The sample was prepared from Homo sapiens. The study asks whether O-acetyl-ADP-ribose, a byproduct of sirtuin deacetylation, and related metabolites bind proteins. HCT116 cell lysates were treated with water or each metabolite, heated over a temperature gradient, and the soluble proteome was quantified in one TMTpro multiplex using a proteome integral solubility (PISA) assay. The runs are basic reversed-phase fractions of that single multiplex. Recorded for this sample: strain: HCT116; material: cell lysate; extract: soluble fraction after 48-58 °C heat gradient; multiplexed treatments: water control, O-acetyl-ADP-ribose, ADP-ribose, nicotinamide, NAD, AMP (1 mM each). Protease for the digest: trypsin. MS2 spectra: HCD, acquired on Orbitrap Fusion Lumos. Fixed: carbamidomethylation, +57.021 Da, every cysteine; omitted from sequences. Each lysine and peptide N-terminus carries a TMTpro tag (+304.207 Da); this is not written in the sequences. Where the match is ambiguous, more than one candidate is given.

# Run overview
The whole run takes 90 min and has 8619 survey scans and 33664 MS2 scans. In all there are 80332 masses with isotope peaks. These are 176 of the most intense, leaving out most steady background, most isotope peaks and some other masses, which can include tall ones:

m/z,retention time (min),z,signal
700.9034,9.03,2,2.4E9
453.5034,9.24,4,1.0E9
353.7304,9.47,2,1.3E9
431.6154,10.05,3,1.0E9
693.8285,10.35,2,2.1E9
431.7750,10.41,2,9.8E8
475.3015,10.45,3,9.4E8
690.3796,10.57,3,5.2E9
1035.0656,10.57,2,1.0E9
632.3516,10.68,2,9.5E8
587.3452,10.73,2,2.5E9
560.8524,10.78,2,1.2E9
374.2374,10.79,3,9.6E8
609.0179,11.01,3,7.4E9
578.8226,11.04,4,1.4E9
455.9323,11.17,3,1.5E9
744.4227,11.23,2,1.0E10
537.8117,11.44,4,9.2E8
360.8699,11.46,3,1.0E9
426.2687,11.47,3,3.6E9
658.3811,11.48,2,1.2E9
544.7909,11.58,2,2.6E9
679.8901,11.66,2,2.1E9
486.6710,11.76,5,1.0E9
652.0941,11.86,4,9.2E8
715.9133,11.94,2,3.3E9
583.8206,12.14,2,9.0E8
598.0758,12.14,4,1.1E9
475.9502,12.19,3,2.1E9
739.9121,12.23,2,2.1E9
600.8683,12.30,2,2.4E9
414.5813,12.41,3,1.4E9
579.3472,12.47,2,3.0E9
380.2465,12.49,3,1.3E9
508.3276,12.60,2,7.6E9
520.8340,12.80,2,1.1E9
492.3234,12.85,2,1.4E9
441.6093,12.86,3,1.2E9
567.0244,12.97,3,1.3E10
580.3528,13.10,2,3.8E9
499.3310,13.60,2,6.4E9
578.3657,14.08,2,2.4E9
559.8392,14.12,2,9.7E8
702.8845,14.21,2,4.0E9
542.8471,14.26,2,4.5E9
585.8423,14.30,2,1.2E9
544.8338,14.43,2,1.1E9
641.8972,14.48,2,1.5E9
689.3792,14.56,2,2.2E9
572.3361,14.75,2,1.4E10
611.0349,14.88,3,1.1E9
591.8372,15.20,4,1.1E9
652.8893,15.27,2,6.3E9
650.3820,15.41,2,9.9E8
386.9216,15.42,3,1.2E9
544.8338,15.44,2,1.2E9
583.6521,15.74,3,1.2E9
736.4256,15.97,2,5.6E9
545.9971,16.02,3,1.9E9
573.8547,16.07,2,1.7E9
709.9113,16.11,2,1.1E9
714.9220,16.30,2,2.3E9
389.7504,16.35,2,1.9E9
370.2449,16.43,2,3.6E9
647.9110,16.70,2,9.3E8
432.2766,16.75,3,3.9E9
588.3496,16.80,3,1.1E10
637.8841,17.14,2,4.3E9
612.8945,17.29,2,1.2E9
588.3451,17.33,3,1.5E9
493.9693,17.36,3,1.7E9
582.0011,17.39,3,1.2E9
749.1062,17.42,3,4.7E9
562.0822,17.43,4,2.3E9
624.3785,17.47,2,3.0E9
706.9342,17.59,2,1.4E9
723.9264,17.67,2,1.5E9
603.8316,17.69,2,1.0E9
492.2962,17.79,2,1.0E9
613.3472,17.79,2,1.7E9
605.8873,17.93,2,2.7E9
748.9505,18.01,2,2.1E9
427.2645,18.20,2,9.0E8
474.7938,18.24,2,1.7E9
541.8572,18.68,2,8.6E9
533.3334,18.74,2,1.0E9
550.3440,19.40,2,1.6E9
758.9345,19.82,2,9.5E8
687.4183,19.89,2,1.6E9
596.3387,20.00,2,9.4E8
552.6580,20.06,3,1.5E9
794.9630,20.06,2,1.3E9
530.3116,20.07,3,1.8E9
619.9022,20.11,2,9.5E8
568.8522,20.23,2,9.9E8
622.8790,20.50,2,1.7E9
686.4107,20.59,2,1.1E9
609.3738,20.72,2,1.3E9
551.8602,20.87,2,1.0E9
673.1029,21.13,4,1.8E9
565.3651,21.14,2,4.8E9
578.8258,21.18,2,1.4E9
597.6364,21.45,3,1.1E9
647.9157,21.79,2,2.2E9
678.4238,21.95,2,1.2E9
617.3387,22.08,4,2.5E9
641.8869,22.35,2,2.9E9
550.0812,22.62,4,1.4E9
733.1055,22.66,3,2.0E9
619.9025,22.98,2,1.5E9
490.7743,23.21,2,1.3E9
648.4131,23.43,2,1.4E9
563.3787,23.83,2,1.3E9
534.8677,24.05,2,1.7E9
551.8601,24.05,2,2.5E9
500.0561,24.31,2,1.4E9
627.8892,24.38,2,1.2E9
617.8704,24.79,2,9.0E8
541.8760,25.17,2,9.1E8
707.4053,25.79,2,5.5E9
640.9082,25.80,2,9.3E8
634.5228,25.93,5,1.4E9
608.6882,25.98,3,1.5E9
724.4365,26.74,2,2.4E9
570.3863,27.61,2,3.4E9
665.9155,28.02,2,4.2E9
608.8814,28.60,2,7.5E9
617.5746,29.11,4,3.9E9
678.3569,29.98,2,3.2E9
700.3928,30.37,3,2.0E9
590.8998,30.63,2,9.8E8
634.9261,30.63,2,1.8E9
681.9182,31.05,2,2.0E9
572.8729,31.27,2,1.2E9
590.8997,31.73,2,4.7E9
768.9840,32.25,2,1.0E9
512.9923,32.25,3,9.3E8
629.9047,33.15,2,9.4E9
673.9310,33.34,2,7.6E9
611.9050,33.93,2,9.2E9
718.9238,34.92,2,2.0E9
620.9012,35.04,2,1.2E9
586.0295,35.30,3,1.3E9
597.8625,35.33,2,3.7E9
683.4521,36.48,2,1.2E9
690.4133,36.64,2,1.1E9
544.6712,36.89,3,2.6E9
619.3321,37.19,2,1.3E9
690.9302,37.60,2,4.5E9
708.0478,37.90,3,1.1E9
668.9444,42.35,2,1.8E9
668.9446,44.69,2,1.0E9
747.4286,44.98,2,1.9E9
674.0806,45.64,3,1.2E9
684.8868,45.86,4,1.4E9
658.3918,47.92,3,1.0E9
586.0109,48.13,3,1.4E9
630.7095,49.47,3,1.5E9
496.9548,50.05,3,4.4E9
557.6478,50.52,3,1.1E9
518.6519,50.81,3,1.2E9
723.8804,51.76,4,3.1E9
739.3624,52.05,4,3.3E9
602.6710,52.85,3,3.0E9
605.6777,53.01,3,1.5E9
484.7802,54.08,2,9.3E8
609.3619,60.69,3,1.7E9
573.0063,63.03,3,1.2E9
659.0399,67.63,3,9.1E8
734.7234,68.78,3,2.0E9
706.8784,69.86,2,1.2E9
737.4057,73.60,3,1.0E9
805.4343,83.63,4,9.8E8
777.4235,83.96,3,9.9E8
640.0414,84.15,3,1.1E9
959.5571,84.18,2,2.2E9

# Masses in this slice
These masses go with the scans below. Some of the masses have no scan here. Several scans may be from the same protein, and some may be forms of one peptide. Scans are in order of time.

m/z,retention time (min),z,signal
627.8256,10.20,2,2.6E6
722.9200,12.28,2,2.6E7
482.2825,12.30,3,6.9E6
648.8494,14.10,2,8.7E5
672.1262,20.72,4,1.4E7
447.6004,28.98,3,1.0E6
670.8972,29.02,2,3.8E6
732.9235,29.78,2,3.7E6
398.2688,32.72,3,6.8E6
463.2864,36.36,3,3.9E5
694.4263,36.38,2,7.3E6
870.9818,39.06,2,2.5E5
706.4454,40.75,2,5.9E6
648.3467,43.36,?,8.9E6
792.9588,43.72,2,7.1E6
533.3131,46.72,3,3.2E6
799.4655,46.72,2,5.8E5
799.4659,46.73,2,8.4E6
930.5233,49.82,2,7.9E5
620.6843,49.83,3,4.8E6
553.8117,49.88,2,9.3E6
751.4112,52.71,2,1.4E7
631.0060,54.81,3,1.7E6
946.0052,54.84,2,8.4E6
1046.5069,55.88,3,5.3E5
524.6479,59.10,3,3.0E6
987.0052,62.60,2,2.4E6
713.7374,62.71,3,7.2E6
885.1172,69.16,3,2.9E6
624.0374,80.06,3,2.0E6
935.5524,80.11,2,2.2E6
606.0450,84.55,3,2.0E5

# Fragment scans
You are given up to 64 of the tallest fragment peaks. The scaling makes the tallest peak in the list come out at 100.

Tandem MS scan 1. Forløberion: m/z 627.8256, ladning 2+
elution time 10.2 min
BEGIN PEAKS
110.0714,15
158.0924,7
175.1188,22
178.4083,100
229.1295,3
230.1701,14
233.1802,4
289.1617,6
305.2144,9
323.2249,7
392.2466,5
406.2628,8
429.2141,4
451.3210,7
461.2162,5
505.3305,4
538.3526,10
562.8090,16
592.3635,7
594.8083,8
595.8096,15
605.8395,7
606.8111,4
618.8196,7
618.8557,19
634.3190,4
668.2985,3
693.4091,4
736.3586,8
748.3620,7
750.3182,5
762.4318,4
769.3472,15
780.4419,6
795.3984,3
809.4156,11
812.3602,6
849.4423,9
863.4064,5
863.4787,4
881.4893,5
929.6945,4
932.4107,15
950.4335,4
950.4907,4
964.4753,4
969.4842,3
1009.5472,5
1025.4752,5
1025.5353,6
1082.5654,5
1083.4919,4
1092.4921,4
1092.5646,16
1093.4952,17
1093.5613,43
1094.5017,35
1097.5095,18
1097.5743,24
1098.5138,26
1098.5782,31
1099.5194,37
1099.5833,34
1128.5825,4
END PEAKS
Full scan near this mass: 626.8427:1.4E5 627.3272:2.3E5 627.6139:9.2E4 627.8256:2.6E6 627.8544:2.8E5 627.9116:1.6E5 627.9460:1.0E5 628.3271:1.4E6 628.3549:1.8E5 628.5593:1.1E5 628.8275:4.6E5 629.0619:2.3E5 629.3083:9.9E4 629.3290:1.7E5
Best candidate: SISCGPSSR (confidence 0.90)
Peak identities:
ion	m/z
y1-NH3	158.0924
y1	175.1188
tag ion	305.2144
b1	392.2466
y4-NH3	429.2141
b2	505.3305
b3	592.3635
prec-H2O^2	618.8196
y7	750.3182
b5	809.4156
y8	863.4064

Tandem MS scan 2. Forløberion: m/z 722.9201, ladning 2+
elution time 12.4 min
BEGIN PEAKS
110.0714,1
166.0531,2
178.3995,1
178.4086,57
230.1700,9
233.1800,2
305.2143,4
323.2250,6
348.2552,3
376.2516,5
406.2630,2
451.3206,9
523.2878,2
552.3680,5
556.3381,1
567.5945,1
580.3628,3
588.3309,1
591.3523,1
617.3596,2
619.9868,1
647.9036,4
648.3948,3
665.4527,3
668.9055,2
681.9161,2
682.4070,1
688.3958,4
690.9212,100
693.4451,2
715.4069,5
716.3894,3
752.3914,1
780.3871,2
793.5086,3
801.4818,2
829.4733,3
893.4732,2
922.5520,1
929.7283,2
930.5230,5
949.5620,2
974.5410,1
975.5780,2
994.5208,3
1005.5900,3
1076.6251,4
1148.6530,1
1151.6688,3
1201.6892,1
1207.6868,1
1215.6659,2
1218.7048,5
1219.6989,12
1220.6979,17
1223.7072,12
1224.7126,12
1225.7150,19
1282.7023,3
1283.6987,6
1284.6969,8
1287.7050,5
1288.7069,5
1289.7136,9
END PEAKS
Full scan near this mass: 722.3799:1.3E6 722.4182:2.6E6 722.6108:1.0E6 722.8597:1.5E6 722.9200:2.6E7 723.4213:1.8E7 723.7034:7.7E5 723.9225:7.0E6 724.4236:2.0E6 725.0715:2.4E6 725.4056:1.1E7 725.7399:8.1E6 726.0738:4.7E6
Best candidate: AM(+15.99)EQLTK (confidence 0.90)
Peak identities:
ion	m/z
tag ion	305.2143
a1	348.2552
b1	376.2516
y1	451.3206
b2	523.2878
y2	552.3680
b3-CH4SO	588.3309
y3	665.4527
prec-CH4SO^2	690.9212
b4-CH4SO	716.3894
a4	752.3914
b4	780.3871
y4	793.5086
b5-CH4SO	829.4733
b5	893.4732
y5	922.5520
b6-CH4SO	930.5230
b6	994.5208
y6-CH4SO	1005.5900

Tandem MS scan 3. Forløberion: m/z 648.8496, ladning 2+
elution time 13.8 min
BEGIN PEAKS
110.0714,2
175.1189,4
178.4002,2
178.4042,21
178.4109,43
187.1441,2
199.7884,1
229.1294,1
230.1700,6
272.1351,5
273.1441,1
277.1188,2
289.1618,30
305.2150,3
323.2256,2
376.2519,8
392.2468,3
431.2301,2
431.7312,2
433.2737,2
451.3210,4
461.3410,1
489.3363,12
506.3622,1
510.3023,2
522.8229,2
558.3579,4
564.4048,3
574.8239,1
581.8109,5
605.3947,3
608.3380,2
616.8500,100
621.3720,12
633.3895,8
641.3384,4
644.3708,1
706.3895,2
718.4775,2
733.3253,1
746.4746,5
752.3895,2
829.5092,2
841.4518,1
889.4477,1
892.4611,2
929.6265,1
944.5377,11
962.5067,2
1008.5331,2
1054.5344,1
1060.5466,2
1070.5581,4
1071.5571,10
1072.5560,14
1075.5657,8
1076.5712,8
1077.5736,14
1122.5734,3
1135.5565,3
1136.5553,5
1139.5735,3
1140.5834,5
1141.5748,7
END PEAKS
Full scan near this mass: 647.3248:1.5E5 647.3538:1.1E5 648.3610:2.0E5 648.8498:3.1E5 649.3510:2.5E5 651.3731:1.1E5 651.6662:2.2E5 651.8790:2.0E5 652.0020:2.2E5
Best candidate: SLQLM(+15.99)DNR (confidence 0.90)
Peak identities:
ion	m/z
y1	175.1189
y2-NH3	272.1351
y2	289.1618
tag ion	305.2150
b1	392.2468
a3	605.3947
prec-CH4SO^2	616.8500
b3	633.3895
a4	718.4775
b4	746.4746
b5-CH4SO	829.5092
y7-CH4SO	841.4518
b6-CH4SO	944.5377
b6	1008.5331
b7	1122.5734

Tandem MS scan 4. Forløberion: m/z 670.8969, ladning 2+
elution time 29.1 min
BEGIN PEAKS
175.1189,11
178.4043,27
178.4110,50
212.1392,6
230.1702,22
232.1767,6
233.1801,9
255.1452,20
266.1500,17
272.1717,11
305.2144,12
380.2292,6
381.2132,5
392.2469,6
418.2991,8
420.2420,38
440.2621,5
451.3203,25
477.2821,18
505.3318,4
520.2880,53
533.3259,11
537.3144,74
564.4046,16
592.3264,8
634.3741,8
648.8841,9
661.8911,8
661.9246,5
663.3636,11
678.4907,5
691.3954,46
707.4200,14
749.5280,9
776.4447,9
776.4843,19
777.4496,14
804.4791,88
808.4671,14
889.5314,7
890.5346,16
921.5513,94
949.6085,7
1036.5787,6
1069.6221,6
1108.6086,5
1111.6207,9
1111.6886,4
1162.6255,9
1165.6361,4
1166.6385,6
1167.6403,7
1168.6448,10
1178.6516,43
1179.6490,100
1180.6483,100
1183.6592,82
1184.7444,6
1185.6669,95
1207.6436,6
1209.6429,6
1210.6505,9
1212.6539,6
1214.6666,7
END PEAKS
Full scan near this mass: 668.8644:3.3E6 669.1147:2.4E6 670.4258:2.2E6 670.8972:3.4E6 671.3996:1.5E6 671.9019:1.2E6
Best candidate: DLTGIPPAPR (confidence 0.99)
Peak identities:
ion	m/z
y1	175.1189
y2-NH3	255.1452
int PPA	266.1500
y2	272.1717
tag ion	305.2144
a1	392.2469
b1	420.2420
y4	440.2621
a2	505.3318
y5-NH3	520.2880
b2	533.3259
y5	537.3144
b3	634.3741
prec-H2O^2	661.8911
b4	691.3954
y7	707.4200
a5	776.4843
b5	804.4791
y8	808.4671
y9	921.5513
b8	1069.6221

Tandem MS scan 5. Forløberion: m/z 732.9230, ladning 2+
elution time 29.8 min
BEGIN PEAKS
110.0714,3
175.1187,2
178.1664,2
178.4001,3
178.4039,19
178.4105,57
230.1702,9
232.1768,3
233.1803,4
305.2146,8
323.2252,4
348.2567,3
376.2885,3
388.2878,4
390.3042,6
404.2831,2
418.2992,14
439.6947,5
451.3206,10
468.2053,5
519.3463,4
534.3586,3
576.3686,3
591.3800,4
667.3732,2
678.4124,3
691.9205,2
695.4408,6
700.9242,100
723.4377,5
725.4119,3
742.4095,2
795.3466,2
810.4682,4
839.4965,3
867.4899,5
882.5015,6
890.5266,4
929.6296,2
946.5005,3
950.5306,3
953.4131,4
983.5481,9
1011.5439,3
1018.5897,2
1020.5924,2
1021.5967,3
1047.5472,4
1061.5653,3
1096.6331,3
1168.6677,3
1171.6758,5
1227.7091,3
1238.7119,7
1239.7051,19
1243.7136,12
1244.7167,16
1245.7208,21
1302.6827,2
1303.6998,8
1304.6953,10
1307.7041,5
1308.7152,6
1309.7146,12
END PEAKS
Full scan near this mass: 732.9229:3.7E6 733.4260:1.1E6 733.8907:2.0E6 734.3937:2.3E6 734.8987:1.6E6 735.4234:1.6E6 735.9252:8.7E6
Best candidate: LTGFSGM(+15.99)K (confidence 0.90)
Peak identities:
ion	m/z
tag ion	305.2146
a1	390.3042
b1	418.2992
y1	451.3206
b2	519.3463
y2-CH4SO	534.3586
b3	576.3686
y3-CH4SO	591.3800
y4-CH4SO	678.4124
a4	695.4408
prec-CH4SO^2	700.9242
b4	723.4377
y4	742.4095
b5	810.4682
a6	839.4965
b6	867.4899
y6-CH4SO	882.5015
y6	946.5005
b7-CH4SO	950.5306
y7-CH4SO	983.5481
y7	1047.5472

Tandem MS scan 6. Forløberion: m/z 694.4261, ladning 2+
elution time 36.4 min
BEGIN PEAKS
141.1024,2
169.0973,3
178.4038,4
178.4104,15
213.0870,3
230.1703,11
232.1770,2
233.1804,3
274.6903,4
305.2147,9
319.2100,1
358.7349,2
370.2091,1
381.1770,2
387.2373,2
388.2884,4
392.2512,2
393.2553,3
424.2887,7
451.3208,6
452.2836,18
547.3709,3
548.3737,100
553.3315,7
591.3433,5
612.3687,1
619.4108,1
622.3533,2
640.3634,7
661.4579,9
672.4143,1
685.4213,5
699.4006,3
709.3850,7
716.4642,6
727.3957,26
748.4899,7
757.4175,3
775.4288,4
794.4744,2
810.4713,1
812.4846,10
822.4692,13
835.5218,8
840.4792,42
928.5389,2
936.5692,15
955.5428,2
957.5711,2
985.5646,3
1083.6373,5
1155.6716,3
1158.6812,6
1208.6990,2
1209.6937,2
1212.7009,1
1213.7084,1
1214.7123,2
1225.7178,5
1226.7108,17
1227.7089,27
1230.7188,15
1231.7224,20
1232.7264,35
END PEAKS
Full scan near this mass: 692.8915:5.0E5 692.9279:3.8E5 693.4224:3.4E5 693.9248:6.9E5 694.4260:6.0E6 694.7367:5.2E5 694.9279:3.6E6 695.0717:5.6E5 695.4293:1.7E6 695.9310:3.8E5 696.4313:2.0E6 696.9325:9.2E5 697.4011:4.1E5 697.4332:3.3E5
Best candidate: FTSSLPK (confidence 0.99)
Peak identities:
ion	m/z
tag ion	305.2147
a1	424.2887
y1	451.3208
b1	452.2836
y2	548.3737
b2	553.3315
a3	612.3687
b3-H2O	622.3533
b3	640.3634
y3	661.4579
prec-H2O^2	685.4213
a4	699.4006
b4-H2O	709.3850
b4	727.3957
y4	748.4899
a5	812.4846
b5-H2O	822.4692
y5	835.5218
b5	840.4792
y6	936.5692

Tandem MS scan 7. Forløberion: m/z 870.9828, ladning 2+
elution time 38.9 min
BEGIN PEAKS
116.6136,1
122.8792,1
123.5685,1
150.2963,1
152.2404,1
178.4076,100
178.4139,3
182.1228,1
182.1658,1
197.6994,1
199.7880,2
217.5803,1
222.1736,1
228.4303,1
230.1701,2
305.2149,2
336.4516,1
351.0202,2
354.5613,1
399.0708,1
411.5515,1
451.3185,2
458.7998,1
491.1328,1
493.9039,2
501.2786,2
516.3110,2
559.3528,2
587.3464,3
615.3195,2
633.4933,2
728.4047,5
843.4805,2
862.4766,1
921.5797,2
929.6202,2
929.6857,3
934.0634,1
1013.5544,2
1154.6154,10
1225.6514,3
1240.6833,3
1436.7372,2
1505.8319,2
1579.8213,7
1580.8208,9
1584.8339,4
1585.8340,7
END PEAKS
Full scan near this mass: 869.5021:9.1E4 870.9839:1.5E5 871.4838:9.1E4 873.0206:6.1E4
Best candidate: PNAPLTDLNPAASR (confidence 0.80)
Peak identities:
ion	m/z
tag ion	305.2149
y5	501.2786
b2	516.3110
a3	559.3528
b3	587.3464
y6	615.3195
y7	728.4047
b7	1013.5544
y11	1154.6154
y12	1225.6514
b9	1240.6833

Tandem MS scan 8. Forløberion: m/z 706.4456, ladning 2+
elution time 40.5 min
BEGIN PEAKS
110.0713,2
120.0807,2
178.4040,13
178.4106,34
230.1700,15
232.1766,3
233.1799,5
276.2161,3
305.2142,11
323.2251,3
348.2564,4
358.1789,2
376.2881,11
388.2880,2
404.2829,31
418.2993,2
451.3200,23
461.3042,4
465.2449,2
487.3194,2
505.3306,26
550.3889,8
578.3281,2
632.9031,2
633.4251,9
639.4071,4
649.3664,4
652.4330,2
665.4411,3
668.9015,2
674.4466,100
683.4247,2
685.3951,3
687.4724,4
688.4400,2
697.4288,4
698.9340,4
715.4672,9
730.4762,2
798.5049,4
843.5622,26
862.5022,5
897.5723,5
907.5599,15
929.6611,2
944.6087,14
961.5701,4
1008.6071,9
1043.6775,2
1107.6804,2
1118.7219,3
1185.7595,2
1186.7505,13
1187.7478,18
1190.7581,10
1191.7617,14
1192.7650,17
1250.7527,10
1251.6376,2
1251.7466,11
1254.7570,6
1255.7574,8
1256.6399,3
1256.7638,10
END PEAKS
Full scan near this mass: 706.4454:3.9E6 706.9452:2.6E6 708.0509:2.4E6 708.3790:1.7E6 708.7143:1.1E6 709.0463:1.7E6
Best candidate: VTPLM(+15.99)VK (confidence 0.99)
Peak identities:
ion	m/z
tag ion	305.2142
int PLM(+15.99)	358.1789
a1	376.2881
b1	404.2829
y1	451.3200
b2-H2O	487.3194
b2	505.3306
y2	550.3889
y3-CH4SO	633.4251
prec-CH4SO^2	674.4466
a4	687.4724
y3	697.4288
b4	715.4672
b5-CH4SO	798.5049
y5-CH4SO	843.5622
b5	862.5022
b6-CH4SO	897.5723
y5	907.5599
y6-CH4SO	944.6087
b6	961.5701
y6	1008.6071

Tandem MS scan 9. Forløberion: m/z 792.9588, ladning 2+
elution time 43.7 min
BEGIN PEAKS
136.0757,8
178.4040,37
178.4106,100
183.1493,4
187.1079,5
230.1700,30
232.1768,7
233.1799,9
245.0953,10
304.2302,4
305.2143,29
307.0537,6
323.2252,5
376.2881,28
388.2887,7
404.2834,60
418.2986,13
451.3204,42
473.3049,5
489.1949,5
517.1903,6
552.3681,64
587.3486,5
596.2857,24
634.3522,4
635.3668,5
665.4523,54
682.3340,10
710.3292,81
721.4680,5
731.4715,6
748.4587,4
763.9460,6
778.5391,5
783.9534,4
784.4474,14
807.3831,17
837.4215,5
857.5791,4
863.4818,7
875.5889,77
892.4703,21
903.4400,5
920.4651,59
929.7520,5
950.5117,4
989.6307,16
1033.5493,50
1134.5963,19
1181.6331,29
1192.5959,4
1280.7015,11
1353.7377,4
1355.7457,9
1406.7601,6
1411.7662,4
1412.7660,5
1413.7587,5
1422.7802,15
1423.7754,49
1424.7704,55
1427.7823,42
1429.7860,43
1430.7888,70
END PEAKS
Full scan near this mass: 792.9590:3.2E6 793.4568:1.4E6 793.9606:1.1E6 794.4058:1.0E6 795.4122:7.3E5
Best candidate: MCNPIITK (confidence 0.99)
Peak identities:
ion	m/z
tag ion	305.2143
y1	451.3204
y2	552.3681
b2	596.2857
y3	665.4523
a3	682.3340
b3	710.3292
y4	778.5391
prec-H2O^2	783.9534
prec-NH3^2	784.4474
b4	807.3831
y5-H2O	857.5791
y5	875.5889
a5	892.4703
b5-NH3	903.4400
b5	920.4651
y6	989.6307
b6	1033.5493
b7	1134.5963

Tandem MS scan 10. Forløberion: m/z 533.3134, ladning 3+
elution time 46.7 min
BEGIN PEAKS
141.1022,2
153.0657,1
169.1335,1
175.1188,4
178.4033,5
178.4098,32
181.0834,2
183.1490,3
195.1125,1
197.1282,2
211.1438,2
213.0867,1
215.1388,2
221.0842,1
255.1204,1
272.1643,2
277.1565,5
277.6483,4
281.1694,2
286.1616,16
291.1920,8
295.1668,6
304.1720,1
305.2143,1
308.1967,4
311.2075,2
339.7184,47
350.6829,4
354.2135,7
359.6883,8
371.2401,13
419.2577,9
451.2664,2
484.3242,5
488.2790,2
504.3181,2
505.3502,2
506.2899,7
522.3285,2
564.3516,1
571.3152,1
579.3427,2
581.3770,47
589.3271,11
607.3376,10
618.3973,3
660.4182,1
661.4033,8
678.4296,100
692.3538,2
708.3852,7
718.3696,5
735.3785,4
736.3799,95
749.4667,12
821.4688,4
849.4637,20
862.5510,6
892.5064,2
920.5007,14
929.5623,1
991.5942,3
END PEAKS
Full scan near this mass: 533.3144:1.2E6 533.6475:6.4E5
Best candidate: NSTELAPPLPVR (confidence 0.99)
Peak identities:
ion	m/z
int PV-CO	169.1335
y1	175.1188
int PL-CO	183.1490
int PP	195.1125
int PV	197.1282
int PL	211.1438
y5^2	291.1920
tag ion	305.2143
int PPL	308.1967
y6^2	339.7184
y3-NH3	354.2135
y3	371.2401
b1	419.2577
y4	484.3242
b2-H2O	488.2790
int PPLPV	504.3181
b2	506.2899
y5-NH3	564.3516
a3	579.3427
y5	581.3770
b3-H2O	589.3271
b3	607.3376
y6-NH3	661.4033
y6	678.4296
a4	708.3852
b4-H2O	718.3696
b4	736.3799
y7	749.4667
a5	821.4688
b5	849.4637
y8	862.5510
a6	892.5064
b6	920.5007
y9	991.5942

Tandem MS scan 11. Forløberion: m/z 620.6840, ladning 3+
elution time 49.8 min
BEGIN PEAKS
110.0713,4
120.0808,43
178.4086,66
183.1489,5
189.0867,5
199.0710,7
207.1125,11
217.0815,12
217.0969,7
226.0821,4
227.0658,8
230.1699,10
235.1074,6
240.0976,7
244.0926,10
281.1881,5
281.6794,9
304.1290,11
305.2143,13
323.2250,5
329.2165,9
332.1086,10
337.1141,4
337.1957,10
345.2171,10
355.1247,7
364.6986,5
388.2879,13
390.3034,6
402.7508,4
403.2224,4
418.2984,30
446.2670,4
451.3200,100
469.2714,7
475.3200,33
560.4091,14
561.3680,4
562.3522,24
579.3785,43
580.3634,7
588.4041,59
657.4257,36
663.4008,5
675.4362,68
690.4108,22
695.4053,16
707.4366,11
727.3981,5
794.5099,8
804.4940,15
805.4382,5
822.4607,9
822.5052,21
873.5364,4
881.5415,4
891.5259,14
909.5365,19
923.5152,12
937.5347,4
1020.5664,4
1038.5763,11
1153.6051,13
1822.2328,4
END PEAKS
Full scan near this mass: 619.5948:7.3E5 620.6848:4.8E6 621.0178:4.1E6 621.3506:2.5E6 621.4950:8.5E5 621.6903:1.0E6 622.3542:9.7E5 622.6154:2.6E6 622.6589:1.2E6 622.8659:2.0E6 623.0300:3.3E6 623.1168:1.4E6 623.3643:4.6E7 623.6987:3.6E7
Best candidate: LGISFSEDQQK (confidence 0.99)
Peak identities:
ion	m/z
Imm-F	120.0808
int SE-CO	189.0867
int SE-H2O	199.0710
int SF-CO	207.1125
int SE	217.0815
int SF-H2O	217.0969
int SF	235.1074
int DQ	244.0926
y2-NH3^2	281.6794
tag ion	305.2143
int SED	332.1086
a1	390.3034
y4-NH3^2	403.2224
b1	418.2984
y1	451.3200
b2	475.3200
a3	560.4091
y2-H2O	561.3680
y2-NH3	562.3522
y2	579.3785
b3	588.4041
b4-H2O	657.4257
b4	675.4362
y3-NH3	690.4108
y3	707.4366
a5	794.5099
b5-H2O	804.4940
y4-NH3	805.4382
y4	822.4607
b5	822.5052
a6	881.5415
b6-H2O	891.5259
b6	909.5365
b7-H2O	1020.5664
b7	1038.5763
b8	1153.6051

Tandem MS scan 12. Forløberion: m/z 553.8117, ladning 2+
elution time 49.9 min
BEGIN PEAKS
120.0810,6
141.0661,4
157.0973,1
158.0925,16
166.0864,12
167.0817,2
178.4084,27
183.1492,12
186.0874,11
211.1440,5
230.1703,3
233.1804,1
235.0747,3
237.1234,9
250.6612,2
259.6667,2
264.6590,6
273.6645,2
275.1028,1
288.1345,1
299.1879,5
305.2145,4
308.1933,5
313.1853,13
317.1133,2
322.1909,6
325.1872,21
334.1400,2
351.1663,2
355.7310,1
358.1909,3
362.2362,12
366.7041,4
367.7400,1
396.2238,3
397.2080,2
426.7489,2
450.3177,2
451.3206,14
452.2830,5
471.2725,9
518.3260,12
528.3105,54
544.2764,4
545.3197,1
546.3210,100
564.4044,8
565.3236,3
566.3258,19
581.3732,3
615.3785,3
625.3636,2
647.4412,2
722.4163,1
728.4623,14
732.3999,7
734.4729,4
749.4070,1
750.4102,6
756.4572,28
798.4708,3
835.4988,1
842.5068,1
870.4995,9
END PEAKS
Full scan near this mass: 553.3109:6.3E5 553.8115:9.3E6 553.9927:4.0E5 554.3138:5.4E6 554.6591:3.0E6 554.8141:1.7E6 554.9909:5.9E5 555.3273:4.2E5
Best candidate: GPSPINAF (confidence 0.98)
Peak identities:
ion	m/z
Imm-F	120.0810
int NA-CO	158.0925
y1	166.0864
int PI-CO	183.1492
int NA	186.0874
int PI	211.1440
y2	237.1234
tag ion	305.2145
int PIN	325.1872
y3-NH3	334.1400
y3	351.1663
b1	362.2362
int PINA	396.2238
a3	518.3260
b3-H2O	528.3105
y5-NH3	544.2764
b3	546.3210
b4-H2O	625.3636
a5	728.4623
b5	756.4572
a6	842.5068
b6	870.4995

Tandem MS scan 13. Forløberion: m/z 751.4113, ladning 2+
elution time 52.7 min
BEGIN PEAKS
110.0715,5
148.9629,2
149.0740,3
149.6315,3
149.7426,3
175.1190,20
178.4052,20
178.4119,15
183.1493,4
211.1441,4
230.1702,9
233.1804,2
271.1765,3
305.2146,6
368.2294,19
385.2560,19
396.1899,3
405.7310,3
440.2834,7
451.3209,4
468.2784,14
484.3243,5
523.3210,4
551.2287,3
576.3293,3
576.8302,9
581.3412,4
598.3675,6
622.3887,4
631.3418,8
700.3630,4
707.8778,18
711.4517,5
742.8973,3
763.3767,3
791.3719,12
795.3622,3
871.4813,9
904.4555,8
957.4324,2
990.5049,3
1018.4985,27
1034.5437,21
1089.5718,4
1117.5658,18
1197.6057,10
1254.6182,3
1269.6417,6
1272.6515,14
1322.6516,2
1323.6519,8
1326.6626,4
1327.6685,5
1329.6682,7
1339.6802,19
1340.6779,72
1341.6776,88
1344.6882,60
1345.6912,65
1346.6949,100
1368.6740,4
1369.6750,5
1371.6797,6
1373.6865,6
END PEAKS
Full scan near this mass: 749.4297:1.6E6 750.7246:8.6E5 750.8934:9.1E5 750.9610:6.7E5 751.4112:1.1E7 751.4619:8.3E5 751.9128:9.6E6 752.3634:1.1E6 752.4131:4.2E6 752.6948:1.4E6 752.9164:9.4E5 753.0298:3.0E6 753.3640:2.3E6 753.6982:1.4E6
Best candidate: YYCLNVPLR (confidence 0.99)
Peak identities:
ion	m/z
y1	175.1190
y2-NH3	271.1765
tag ion	305.2146
y3-NH3	368.2294
y3	385.2560
a1	440.2834
b1	468.2784
y4	484.3243
int YCLN	551.2287
y5-NH3	581.3412
y5	598.3675
b2	631.3418
y6	711.4517
prec-NH3^2	742.8973
a3	763.3767
b3	791.3719
y7	871.4813
b4	904.4555
a5	990.5049
b5	1018.4985
y8	1034.5437
a6	1089.5718
b6	1117.5658

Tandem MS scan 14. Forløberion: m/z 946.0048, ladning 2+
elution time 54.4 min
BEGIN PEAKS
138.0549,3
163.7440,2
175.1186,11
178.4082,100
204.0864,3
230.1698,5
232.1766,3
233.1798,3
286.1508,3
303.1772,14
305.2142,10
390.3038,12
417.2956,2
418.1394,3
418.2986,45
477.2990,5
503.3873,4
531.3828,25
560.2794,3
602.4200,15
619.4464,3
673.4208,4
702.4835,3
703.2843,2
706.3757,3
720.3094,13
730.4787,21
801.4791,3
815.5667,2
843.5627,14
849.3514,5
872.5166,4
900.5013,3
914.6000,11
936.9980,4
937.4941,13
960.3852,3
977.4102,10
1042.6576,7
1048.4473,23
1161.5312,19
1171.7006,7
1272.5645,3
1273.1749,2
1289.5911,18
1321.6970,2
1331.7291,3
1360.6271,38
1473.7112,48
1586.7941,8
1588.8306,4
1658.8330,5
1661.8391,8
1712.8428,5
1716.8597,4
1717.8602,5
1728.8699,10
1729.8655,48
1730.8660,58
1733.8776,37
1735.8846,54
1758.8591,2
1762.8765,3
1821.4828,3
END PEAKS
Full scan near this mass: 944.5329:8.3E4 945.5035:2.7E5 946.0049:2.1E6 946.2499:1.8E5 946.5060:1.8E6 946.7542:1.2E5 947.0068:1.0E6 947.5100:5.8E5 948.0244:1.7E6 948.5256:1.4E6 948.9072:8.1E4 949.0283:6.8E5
Best candidate: LLAQLAQECQEQR (confidence 0.99)
Peak identities:
ion	m/z
y1	175.1186
y2-NH3	286.1508
y2	303.1772
tag ion	305.2142
a1	390.3038
int QEC	418.1394
b1	418.2986
a2	503.3873
b2	531.3828
y4	560.2794
b3	602.4200
a4	702.4835
y5-NH3	703.2843
y5	720.3094
b4	730.4787
a5	815.5667
b5	843.5627
y6	849.3514
b6	914.6000
prec-H2O^2	936.9980
prec-NH3^2	937.4941
y7-NH3	960.3852
y7	977.4102
b7	1042.6576
y8	1048.4473
y9	1161.5312
b8	1171.7006
y10-NH3	1272.5645
y10	1289.5911
b9	1331.7291
y11	1360.6271
y12	1473.7112
b11	1588.8306

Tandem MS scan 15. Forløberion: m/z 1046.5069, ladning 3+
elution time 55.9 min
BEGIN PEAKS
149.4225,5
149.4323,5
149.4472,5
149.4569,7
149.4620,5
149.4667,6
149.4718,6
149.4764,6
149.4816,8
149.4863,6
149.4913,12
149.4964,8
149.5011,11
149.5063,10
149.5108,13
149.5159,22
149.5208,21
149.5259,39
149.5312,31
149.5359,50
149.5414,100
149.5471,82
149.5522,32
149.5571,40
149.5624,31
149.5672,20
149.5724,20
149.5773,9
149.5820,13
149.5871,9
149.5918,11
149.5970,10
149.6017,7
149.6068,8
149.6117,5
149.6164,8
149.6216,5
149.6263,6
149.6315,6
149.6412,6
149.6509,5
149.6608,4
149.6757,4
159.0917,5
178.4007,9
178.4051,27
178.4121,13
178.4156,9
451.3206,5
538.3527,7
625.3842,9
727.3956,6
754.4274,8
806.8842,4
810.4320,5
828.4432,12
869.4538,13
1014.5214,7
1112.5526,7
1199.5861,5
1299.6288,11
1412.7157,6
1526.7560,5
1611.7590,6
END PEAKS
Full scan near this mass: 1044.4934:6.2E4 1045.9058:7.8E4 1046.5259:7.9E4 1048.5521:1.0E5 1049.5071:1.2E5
Best candidate: TSSFTWGNNINPNNSSGWDESSK (confidence 0.90)
Peak identities:
ion	m/z
Imm-W	159.0917
y1	451.3206
y2	538.3527
y3	625.3842
b4	727.3956
y4	754.4274
b5-H2O	810.4320
b5	828.4432
y5	869.4538
b6	1014.5214
y7	1112.5526
y8	1199.5861
b9	1299.6288
b10	1412.7157
b11	1526.7560
y12	1611.7590

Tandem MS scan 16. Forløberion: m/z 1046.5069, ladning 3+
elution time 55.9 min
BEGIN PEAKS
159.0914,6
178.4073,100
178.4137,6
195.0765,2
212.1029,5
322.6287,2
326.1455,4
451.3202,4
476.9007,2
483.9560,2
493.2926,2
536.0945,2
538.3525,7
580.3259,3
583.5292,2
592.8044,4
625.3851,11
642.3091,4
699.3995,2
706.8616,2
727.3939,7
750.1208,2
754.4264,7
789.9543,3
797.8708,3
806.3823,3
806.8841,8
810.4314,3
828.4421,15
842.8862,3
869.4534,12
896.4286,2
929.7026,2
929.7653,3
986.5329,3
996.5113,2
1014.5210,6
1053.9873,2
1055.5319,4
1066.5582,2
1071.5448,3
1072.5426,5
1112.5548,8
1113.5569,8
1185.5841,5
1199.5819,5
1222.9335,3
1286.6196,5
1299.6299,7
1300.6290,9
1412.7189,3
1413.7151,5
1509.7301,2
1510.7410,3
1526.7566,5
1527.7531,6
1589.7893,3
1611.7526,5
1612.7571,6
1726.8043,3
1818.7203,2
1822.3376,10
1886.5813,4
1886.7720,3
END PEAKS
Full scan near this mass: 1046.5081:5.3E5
Same precursor as scan 15 and at about the same time. Recurring here: that scan's y1, y2, y3, y4, y5, y7, y8 and y12.
Best candidate: TSSFTWGNNINPNNSSGWDESSK (confidence 0.99)
Peak identities:
ion	m/z
Imm-W	159.0914
int NPN	326.1455
y1	451.3202
b2	493.2926
y2	538.3525
b3	580.3259
y3	625.3851
a4	699.3995
b4	727.3939
y4	754.4264
y12-NH3^2	797.8708
y12^2	806.3823
b5-H2O	810.4314
b5	828.4421
y5	869.4534
a6	986.5329
b6-H2O	996.5113
b6	1014.5210
y17-NH3^2	1053.9873
y6	1055.5319
b7	1071.5448
y7	1112.5548
y7 13C	1113.5569
b8	1185.5841
y8	1199.5819
y9	1286.6196
b9	1299.6299
b9 13C	1300.6290
b10	1412.7189
b10 13C	1413.7151
b11-NH3	1509.7301
b11-NH3 13C	1510.7410
b11	1526.7566
b11 13C	1527.7531
y12	1611.7526
y12 13C	1612.7571

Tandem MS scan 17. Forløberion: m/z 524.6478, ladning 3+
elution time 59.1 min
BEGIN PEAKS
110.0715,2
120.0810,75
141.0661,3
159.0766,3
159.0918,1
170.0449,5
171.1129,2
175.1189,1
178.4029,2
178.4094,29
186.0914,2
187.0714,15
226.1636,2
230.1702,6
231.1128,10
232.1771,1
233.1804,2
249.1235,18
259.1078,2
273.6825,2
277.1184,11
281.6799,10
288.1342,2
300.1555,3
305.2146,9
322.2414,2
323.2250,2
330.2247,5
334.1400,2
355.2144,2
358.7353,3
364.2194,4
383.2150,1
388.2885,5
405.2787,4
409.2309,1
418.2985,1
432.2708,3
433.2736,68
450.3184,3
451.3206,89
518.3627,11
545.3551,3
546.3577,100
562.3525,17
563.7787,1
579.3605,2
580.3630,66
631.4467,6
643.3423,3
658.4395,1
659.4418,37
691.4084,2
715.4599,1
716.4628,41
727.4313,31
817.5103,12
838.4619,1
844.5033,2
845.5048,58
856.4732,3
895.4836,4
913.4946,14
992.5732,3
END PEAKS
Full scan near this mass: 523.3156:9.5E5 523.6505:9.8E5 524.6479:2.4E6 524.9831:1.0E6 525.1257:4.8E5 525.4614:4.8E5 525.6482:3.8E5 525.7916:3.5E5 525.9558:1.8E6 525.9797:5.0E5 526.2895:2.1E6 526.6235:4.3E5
Best candidate: QLLGEFEK (confidence 0.99)
Peak identities:
ion	m/z
Imm-F	120.0810
int GE-CO	159.0766
int LG	171.1129
int GE	187.0714
y1^2	226.1636
int EF-CO	249.1235
int EF-H2O	259.1078
int EF	277.1184
y2-H2O^2	281.6799
int LGE	300.1555
tag ion	305.2146
int GEF	334.1400
y3-H2O^2	355.2144
y3^2	364.2194
a1	405.2787
b1	433.2736
y1	451.3206
a2	518.3627
b2	546.3577
y2-H2O	562.3525
y2	580.3630
a3	631.4467
b3	659.4418
b4	716.4628
y3	727.4313
a5	817.5103
y4-H2O	838.4619
b5	845.5048
y4	856.4732
y5-H2O	895.4836
y5	913.4946
b6	992.5732

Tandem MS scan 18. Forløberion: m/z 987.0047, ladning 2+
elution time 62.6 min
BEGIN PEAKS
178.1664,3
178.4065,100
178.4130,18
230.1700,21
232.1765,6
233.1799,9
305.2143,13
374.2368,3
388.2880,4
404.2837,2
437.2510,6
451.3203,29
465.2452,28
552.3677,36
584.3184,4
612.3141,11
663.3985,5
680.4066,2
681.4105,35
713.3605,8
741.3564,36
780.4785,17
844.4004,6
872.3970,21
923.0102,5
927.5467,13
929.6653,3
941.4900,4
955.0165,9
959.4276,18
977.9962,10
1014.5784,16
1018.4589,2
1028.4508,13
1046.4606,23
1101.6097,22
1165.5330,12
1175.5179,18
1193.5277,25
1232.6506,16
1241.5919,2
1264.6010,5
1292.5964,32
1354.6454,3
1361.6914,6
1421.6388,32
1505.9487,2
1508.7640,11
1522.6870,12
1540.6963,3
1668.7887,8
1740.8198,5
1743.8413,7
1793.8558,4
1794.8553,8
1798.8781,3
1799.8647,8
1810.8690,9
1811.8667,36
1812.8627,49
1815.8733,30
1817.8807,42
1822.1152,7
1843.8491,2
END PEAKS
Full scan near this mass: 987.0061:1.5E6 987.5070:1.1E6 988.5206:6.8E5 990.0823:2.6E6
Best candidate: CFEMSSFVETK (confidence 0.99)
Peak identities:
ion	m/z
tag ion	305.2143
a1	437.2510
y1	451.3203
b1	465.2452
y2	552.3677
a2	584.3184
b2	612.3141
y3-H2O	663.3985
y3	681.4105
a3	713.3605
b3	741.3564
y4	780.4785
a4	844.4004
b4	872.3970
y5	927.5467
b5	959.4276
prec-H2O^2	977.9962
y6	1014.5784
a6	1018.4589
b6-H2O	1028.4508
b6	1046.4606
y7	1101.6097
a7	1165.5330
b7-H2O	1175.5179
b7	1193.5277
y8	1232.6506
a8	1264.6010
b8	1292.5964
y9	1361.6914
b9	1421.6388
y10	1508.7640
b10	1522.6870

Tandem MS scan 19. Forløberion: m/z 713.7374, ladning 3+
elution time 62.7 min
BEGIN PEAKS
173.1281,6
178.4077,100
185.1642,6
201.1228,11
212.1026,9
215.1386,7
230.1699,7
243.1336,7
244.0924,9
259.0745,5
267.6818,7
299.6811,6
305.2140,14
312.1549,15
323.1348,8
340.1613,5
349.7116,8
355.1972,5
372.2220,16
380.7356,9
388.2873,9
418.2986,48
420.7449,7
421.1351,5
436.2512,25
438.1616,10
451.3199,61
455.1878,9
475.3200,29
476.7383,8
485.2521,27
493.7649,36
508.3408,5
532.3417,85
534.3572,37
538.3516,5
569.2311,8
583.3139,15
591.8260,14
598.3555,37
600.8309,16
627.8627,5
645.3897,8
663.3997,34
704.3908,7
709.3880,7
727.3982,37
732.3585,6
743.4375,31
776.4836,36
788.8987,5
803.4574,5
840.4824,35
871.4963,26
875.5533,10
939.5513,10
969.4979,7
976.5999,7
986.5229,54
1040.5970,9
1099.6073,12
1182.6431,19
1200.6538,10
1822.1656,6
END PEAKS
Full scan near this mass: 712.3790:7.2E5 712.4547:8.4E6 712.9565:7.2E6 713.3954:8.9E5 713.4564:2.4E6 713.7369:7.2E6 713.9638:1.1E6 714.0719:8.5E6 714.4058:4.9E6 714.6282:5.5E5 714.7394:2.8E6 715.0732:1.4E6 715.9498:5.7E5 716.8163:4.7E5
Best candidate: LGGPNQDLTVLEM(+15.99)K (confidence 0.99)
Peak identities:
ion	m/z
int TV-CO	173.1281
int TV	201.1228
int PN	212.1026
int LT	215.1386
int LE	243.1336
int QD	244.0924
y2-CH4SO^2	267.6818
y2^2	299.6811
tag ion	305.2140
int PNQ	340.1613
y3-H2O^2	355.1972
b1	418.2986
y4^2	420.7449
y1	451.3199
int PNQD	455.1878
b2	475.3200
b3	532.3417
y2-CH4SO	534.3572
y2	598.3555
y3-CH4SO	663.3997
y3-H2O	709.3880
y3	727.3982
b5	743.4375
y4-CH4SO	776.4836
y4	840.4824
b6	871.4963
y5-CH4SO	875.5533
y5	939.5513
b7-NH3	969.4979
y6-CH4SO	976.5999
b7	986.5229
y6	1040.5970
b8	1099.6073
b9-H2O	1182.6431
b9	1200.6538

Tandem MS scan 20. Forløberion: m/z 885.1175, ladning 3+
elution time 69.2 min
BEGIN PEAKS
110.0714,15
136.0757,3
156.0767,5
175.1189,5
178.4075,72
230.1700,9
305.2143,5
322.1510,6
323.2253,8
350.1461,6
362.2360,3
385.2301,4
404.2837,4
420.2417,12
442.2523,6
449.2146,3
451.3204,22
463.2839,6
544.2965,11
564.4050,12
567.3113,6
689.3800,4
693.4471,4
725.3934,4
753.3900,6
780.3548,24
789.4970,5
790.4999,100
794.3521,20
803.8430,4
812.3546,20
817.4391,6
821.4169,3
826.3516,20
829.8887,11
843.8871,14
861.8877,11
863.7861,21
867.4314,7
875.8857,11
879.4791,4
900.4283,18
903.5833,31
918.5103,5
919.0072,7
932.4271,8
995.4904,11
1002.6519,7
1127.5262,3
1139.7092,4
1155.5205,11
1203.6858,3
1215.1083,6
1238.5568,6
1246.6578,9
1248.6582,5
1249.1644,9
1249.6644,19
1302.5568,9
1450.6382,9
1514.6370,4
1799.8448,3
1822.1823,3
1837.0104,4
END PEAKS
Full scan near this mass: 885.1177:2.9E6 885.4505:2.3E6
Best candidate: DFWNQCM(+15.99)PDHVIPEIK (confidence 0.99)
Peak identities:
ion	m/z
Imm-H	110.0714
tag ion	305.2143
int PDH	350.1461
b1	420.2417
int PDHV	449.2146
y1	451.3204
y2	564.4050
b2	567.3113
y3	693.4471
a3	725.3934
b3	753.3900
y4	790.4999
y11-NH3^2	821.4169
b10^2	826.3516
prec-CH4SO^3	863.7861
b4	867.4314
b11^2	875.8857
y5	903.5833
b12^2	932.4271
b5	995.4904
y6	1002.6519
a6	1127.5262
y7	1139.7092
b6	1155.5205
b7-CH4SO	1238.5568
b7	1302.5568
b9-CH4SO	1450.6382
b9	1514.6370
b12-CH4SO	1799.8448

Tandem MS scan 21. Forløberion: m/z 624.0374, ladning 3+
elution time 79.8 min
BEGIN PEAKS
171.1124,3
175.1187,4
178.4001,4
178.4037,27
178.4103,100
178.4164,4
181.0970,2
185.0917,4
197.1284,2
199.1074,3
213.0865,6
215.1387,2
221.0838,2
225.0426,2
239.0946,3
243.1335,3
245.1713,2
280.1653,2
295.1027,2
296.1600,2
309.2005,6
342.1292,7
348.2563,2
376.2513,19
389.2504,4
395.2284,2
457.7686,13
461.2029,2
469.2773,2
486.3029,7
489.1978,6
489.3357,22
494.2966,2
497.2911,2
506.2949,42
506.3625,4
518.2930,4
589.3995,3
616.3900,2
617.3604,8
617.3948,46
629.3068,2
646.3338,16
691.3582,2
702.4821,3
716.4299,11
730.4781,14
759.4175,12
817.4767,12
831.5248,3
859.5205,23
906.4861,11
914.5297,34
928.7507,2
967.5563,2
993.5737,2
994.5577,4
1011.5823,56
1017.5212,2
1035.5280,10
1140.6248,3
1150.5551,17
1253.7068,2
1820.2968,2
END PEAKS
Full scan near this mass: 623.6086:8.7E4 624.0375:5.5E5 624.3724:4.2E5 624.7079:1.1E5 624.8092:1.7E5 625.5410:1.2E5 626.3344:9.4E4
Best candidate: ALQLEPPTVVETLR (confidence 0.99)
Peak identities:
ion	m/z
int PT-CO	171.1124
y1	175.1187
int PT-H2O	181.0970
int TL-H2O	197.1284
int PT	199.1074
int TL	215.1387
int LE	243.1335
int PPT	296.1600
a1	348.2563
b1	376.2513
y3	389.2504
int PPTV	395.2284
y8^2	457.7686
b2	489.3357
int PPTVV	494.2966
y9-H2O^2	497.2911
y9^2	506.2949
y4	518.2930
a3	589.3995
y5	617.3604
b3	617.3948
a4	702.4821
y6	716.4299
b4	730.4781
y7	817.4767
a5	831.5248
b5	859.5205
y8	914.5297
y9-H2O	993.5737
y9-NH3	994.5577
y9	1011.5823
y10	1140.6248
y11	1253.7068

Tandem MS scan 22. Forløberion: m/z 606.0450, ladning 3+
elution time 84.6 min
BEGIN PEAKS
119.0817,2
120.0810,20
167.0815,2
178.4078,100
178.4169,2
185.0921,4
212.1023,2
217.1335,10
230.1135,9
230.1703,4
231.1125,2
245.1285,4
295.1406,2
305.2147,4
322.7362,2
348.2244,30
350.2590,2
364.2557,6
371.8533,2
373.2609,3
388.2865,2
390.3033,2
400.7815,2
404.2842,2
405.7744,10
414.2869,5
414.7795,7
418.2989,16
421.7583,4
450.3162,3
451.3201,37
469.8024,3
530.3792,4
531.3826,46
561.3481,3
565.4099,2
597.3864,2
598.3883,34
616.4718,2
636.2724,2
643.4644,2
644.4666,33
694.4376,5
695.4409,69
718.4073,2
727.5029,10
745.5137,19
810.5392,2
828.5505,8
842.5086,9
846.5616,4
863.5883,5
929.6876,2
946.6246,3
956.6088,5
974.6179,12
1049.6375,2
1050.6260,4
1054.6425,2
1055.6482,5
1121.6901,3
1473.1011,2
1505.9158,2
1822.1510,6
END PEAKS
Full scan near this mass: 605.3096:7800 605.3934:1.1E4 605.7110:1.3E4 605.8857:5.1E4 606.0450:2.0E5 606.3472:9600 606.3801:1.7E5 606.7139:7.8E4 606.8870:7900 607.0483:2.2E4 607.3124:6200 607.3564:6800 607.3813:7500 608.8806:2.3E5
Best candidate: LLLTTQFPFK (confidence 0.99)
Peak identities:
ion	m/z
Imm-F	120.0810
int TQ-H2O	212.1023
int FP-CO	217.1335
int TQ	230.1135
int FP	245.1285
tag ion	305.2147
y3^2	348.2244
a1	390.3033
b1	418.2989
y4^2	421.7583
y1	451.3201
b2	531.3826
y2	598.3883
a3	616.4718
b3	644.4666
y3	695.4409
b4-H2O	727.5029
b4	745.5137
b5-H2O	828.5505
y4	842.5086
b5	846.5616
a6	946.6246
b6-H2O	956.6088
b6	974.6179
b7	1121.6901

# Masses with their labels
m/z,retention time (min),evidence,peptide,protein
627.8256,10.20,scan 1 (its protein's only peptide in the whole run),SISCGPSSR,PDE4DIP (or a close relative) (rests on one peptide)
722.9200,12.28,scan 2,AM(+15.99)EQLTK,PLCB3
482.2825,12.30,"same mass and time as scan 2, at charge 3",AM(+15.99)EQLTK,PLCB3
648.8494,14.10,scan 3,SLQLM(+15.99)DNR,DOCK5
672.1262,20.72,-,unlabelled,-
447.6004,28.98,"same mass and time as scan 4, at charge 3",DLTGIPPAPR,HSPA1L (or a close relative)
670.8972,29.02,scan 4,DLTGIPPAPR,HSPA1L (or a close relative)
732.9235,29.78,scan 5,LTGFSGM(+15.99)K,SEPHS2
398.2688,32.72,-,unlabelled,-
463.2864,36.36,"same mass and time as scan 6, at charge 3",FTSSLPK,ORC3
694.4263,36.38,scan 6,FTSSLPK,ORC3
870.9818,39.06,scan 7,PNAPLTDLNPAASR (uncertain),"CEP350, if the peptide is right"
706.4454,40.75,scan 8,VTPLM(+15.99)VK,SEPHS2
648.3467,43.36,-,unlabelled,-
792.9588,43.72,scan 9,MCNPIITK,HSPA1L
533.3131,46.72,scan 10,NSTELAPPLPVR,DOCK5
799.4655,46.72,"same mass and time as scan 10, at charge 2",NSTELAPPLPVR,DOCK5
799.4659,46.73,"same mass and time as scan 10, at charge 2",NSTELAPPLPVR,DOCK5
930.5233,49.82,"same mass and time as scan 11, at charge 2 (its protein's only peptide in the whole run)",LGISFSEDQQK,ODAD2 (rests on one peptide)
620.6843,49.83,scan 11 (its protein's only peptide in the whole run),LGISFSEDQQK,ODAD2 (rests on one peptide)
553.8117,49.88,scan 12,GPSPINAF,TNRC6A
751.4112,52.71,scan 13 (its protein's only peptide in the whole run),YYCLNVPLR,HDAC3 (rests on one peptide)
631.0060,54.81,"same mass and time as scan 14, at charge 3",LLAQLAQECQEQR,PLCB3
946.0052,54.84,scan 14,LLAQLAQECQEQR,PLCB3
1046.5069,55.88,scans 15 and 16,TSSFTWGNNINPNNSSGWDESSK,TNRC6A
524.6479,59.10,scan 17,QLLGEFEK,OS9
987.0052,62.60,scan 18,CFEMSSFVETK,PLCB3
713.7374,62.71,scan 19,LGGPNQDLTVLEM(+15.99)K,OS9
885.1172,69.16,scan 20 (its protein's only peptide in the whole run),DFWNQCM(+15.99)PDHVIPEIK,DHX40 (rests on one peptide)
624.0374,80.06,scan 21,ALQLEPPTVVETLR,PLCB3
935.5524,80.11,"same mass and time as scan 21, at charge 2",ALQLEPPTVVETLR,PLCB3
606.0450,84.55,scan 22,LLLTTQFPFK,ORC3

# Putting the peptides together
- Scans 2, 14, 18 and 21: 4 peptides of 1-phosphatidylinositol 4,5-bisphosphate phosphodiesterase beta-3 (PLCB3, Q01970). These scans cover residues 10-23, 614-631 and 1168-1180 of its 1234 residues.
- Scans 3 and 10: 2 peptides of Dedicator of cytokinesis protein 5 (DOCK5, Q9H7D0). These scans cover residues 1766-1773 and 1833-1844 of its 1870 residues.
- Scans 4 and 9: 2 peptides of Heat shock 70 kDa protein 1-like (HSPA1L, P34931). These scans cover residues 462-471 and 604-611 of its 641 residues. 1 of the peptides could also come from a close relative.
- Scans 5 and 8: 2 peptides of Selenide, water dikinase 2 (SEPHS2, Q99611). These scans cover residues 51-58 and 191-197 of its 448 residues.
- Scans 6 and 22: 2 peptides of Origin recognition complex subunit 3 (ORC3, Q9UBD5). These scans cover residues 292-301 and 422-428 of its 711 residues.
- Scans 12, 15 and 16: 2 peptides of Trinucleotide repeat-containing gene 6A protein (TNRC6A, Q8NDV7). These scans cover residues 893-915 and 1501-1508 of its 1962 residues.
- Scans 17 and 19: 2 peptides of Protein OS-9 (OS9, Q13438). These scans cover residues 431-438 and 550-563 of its 667 residues.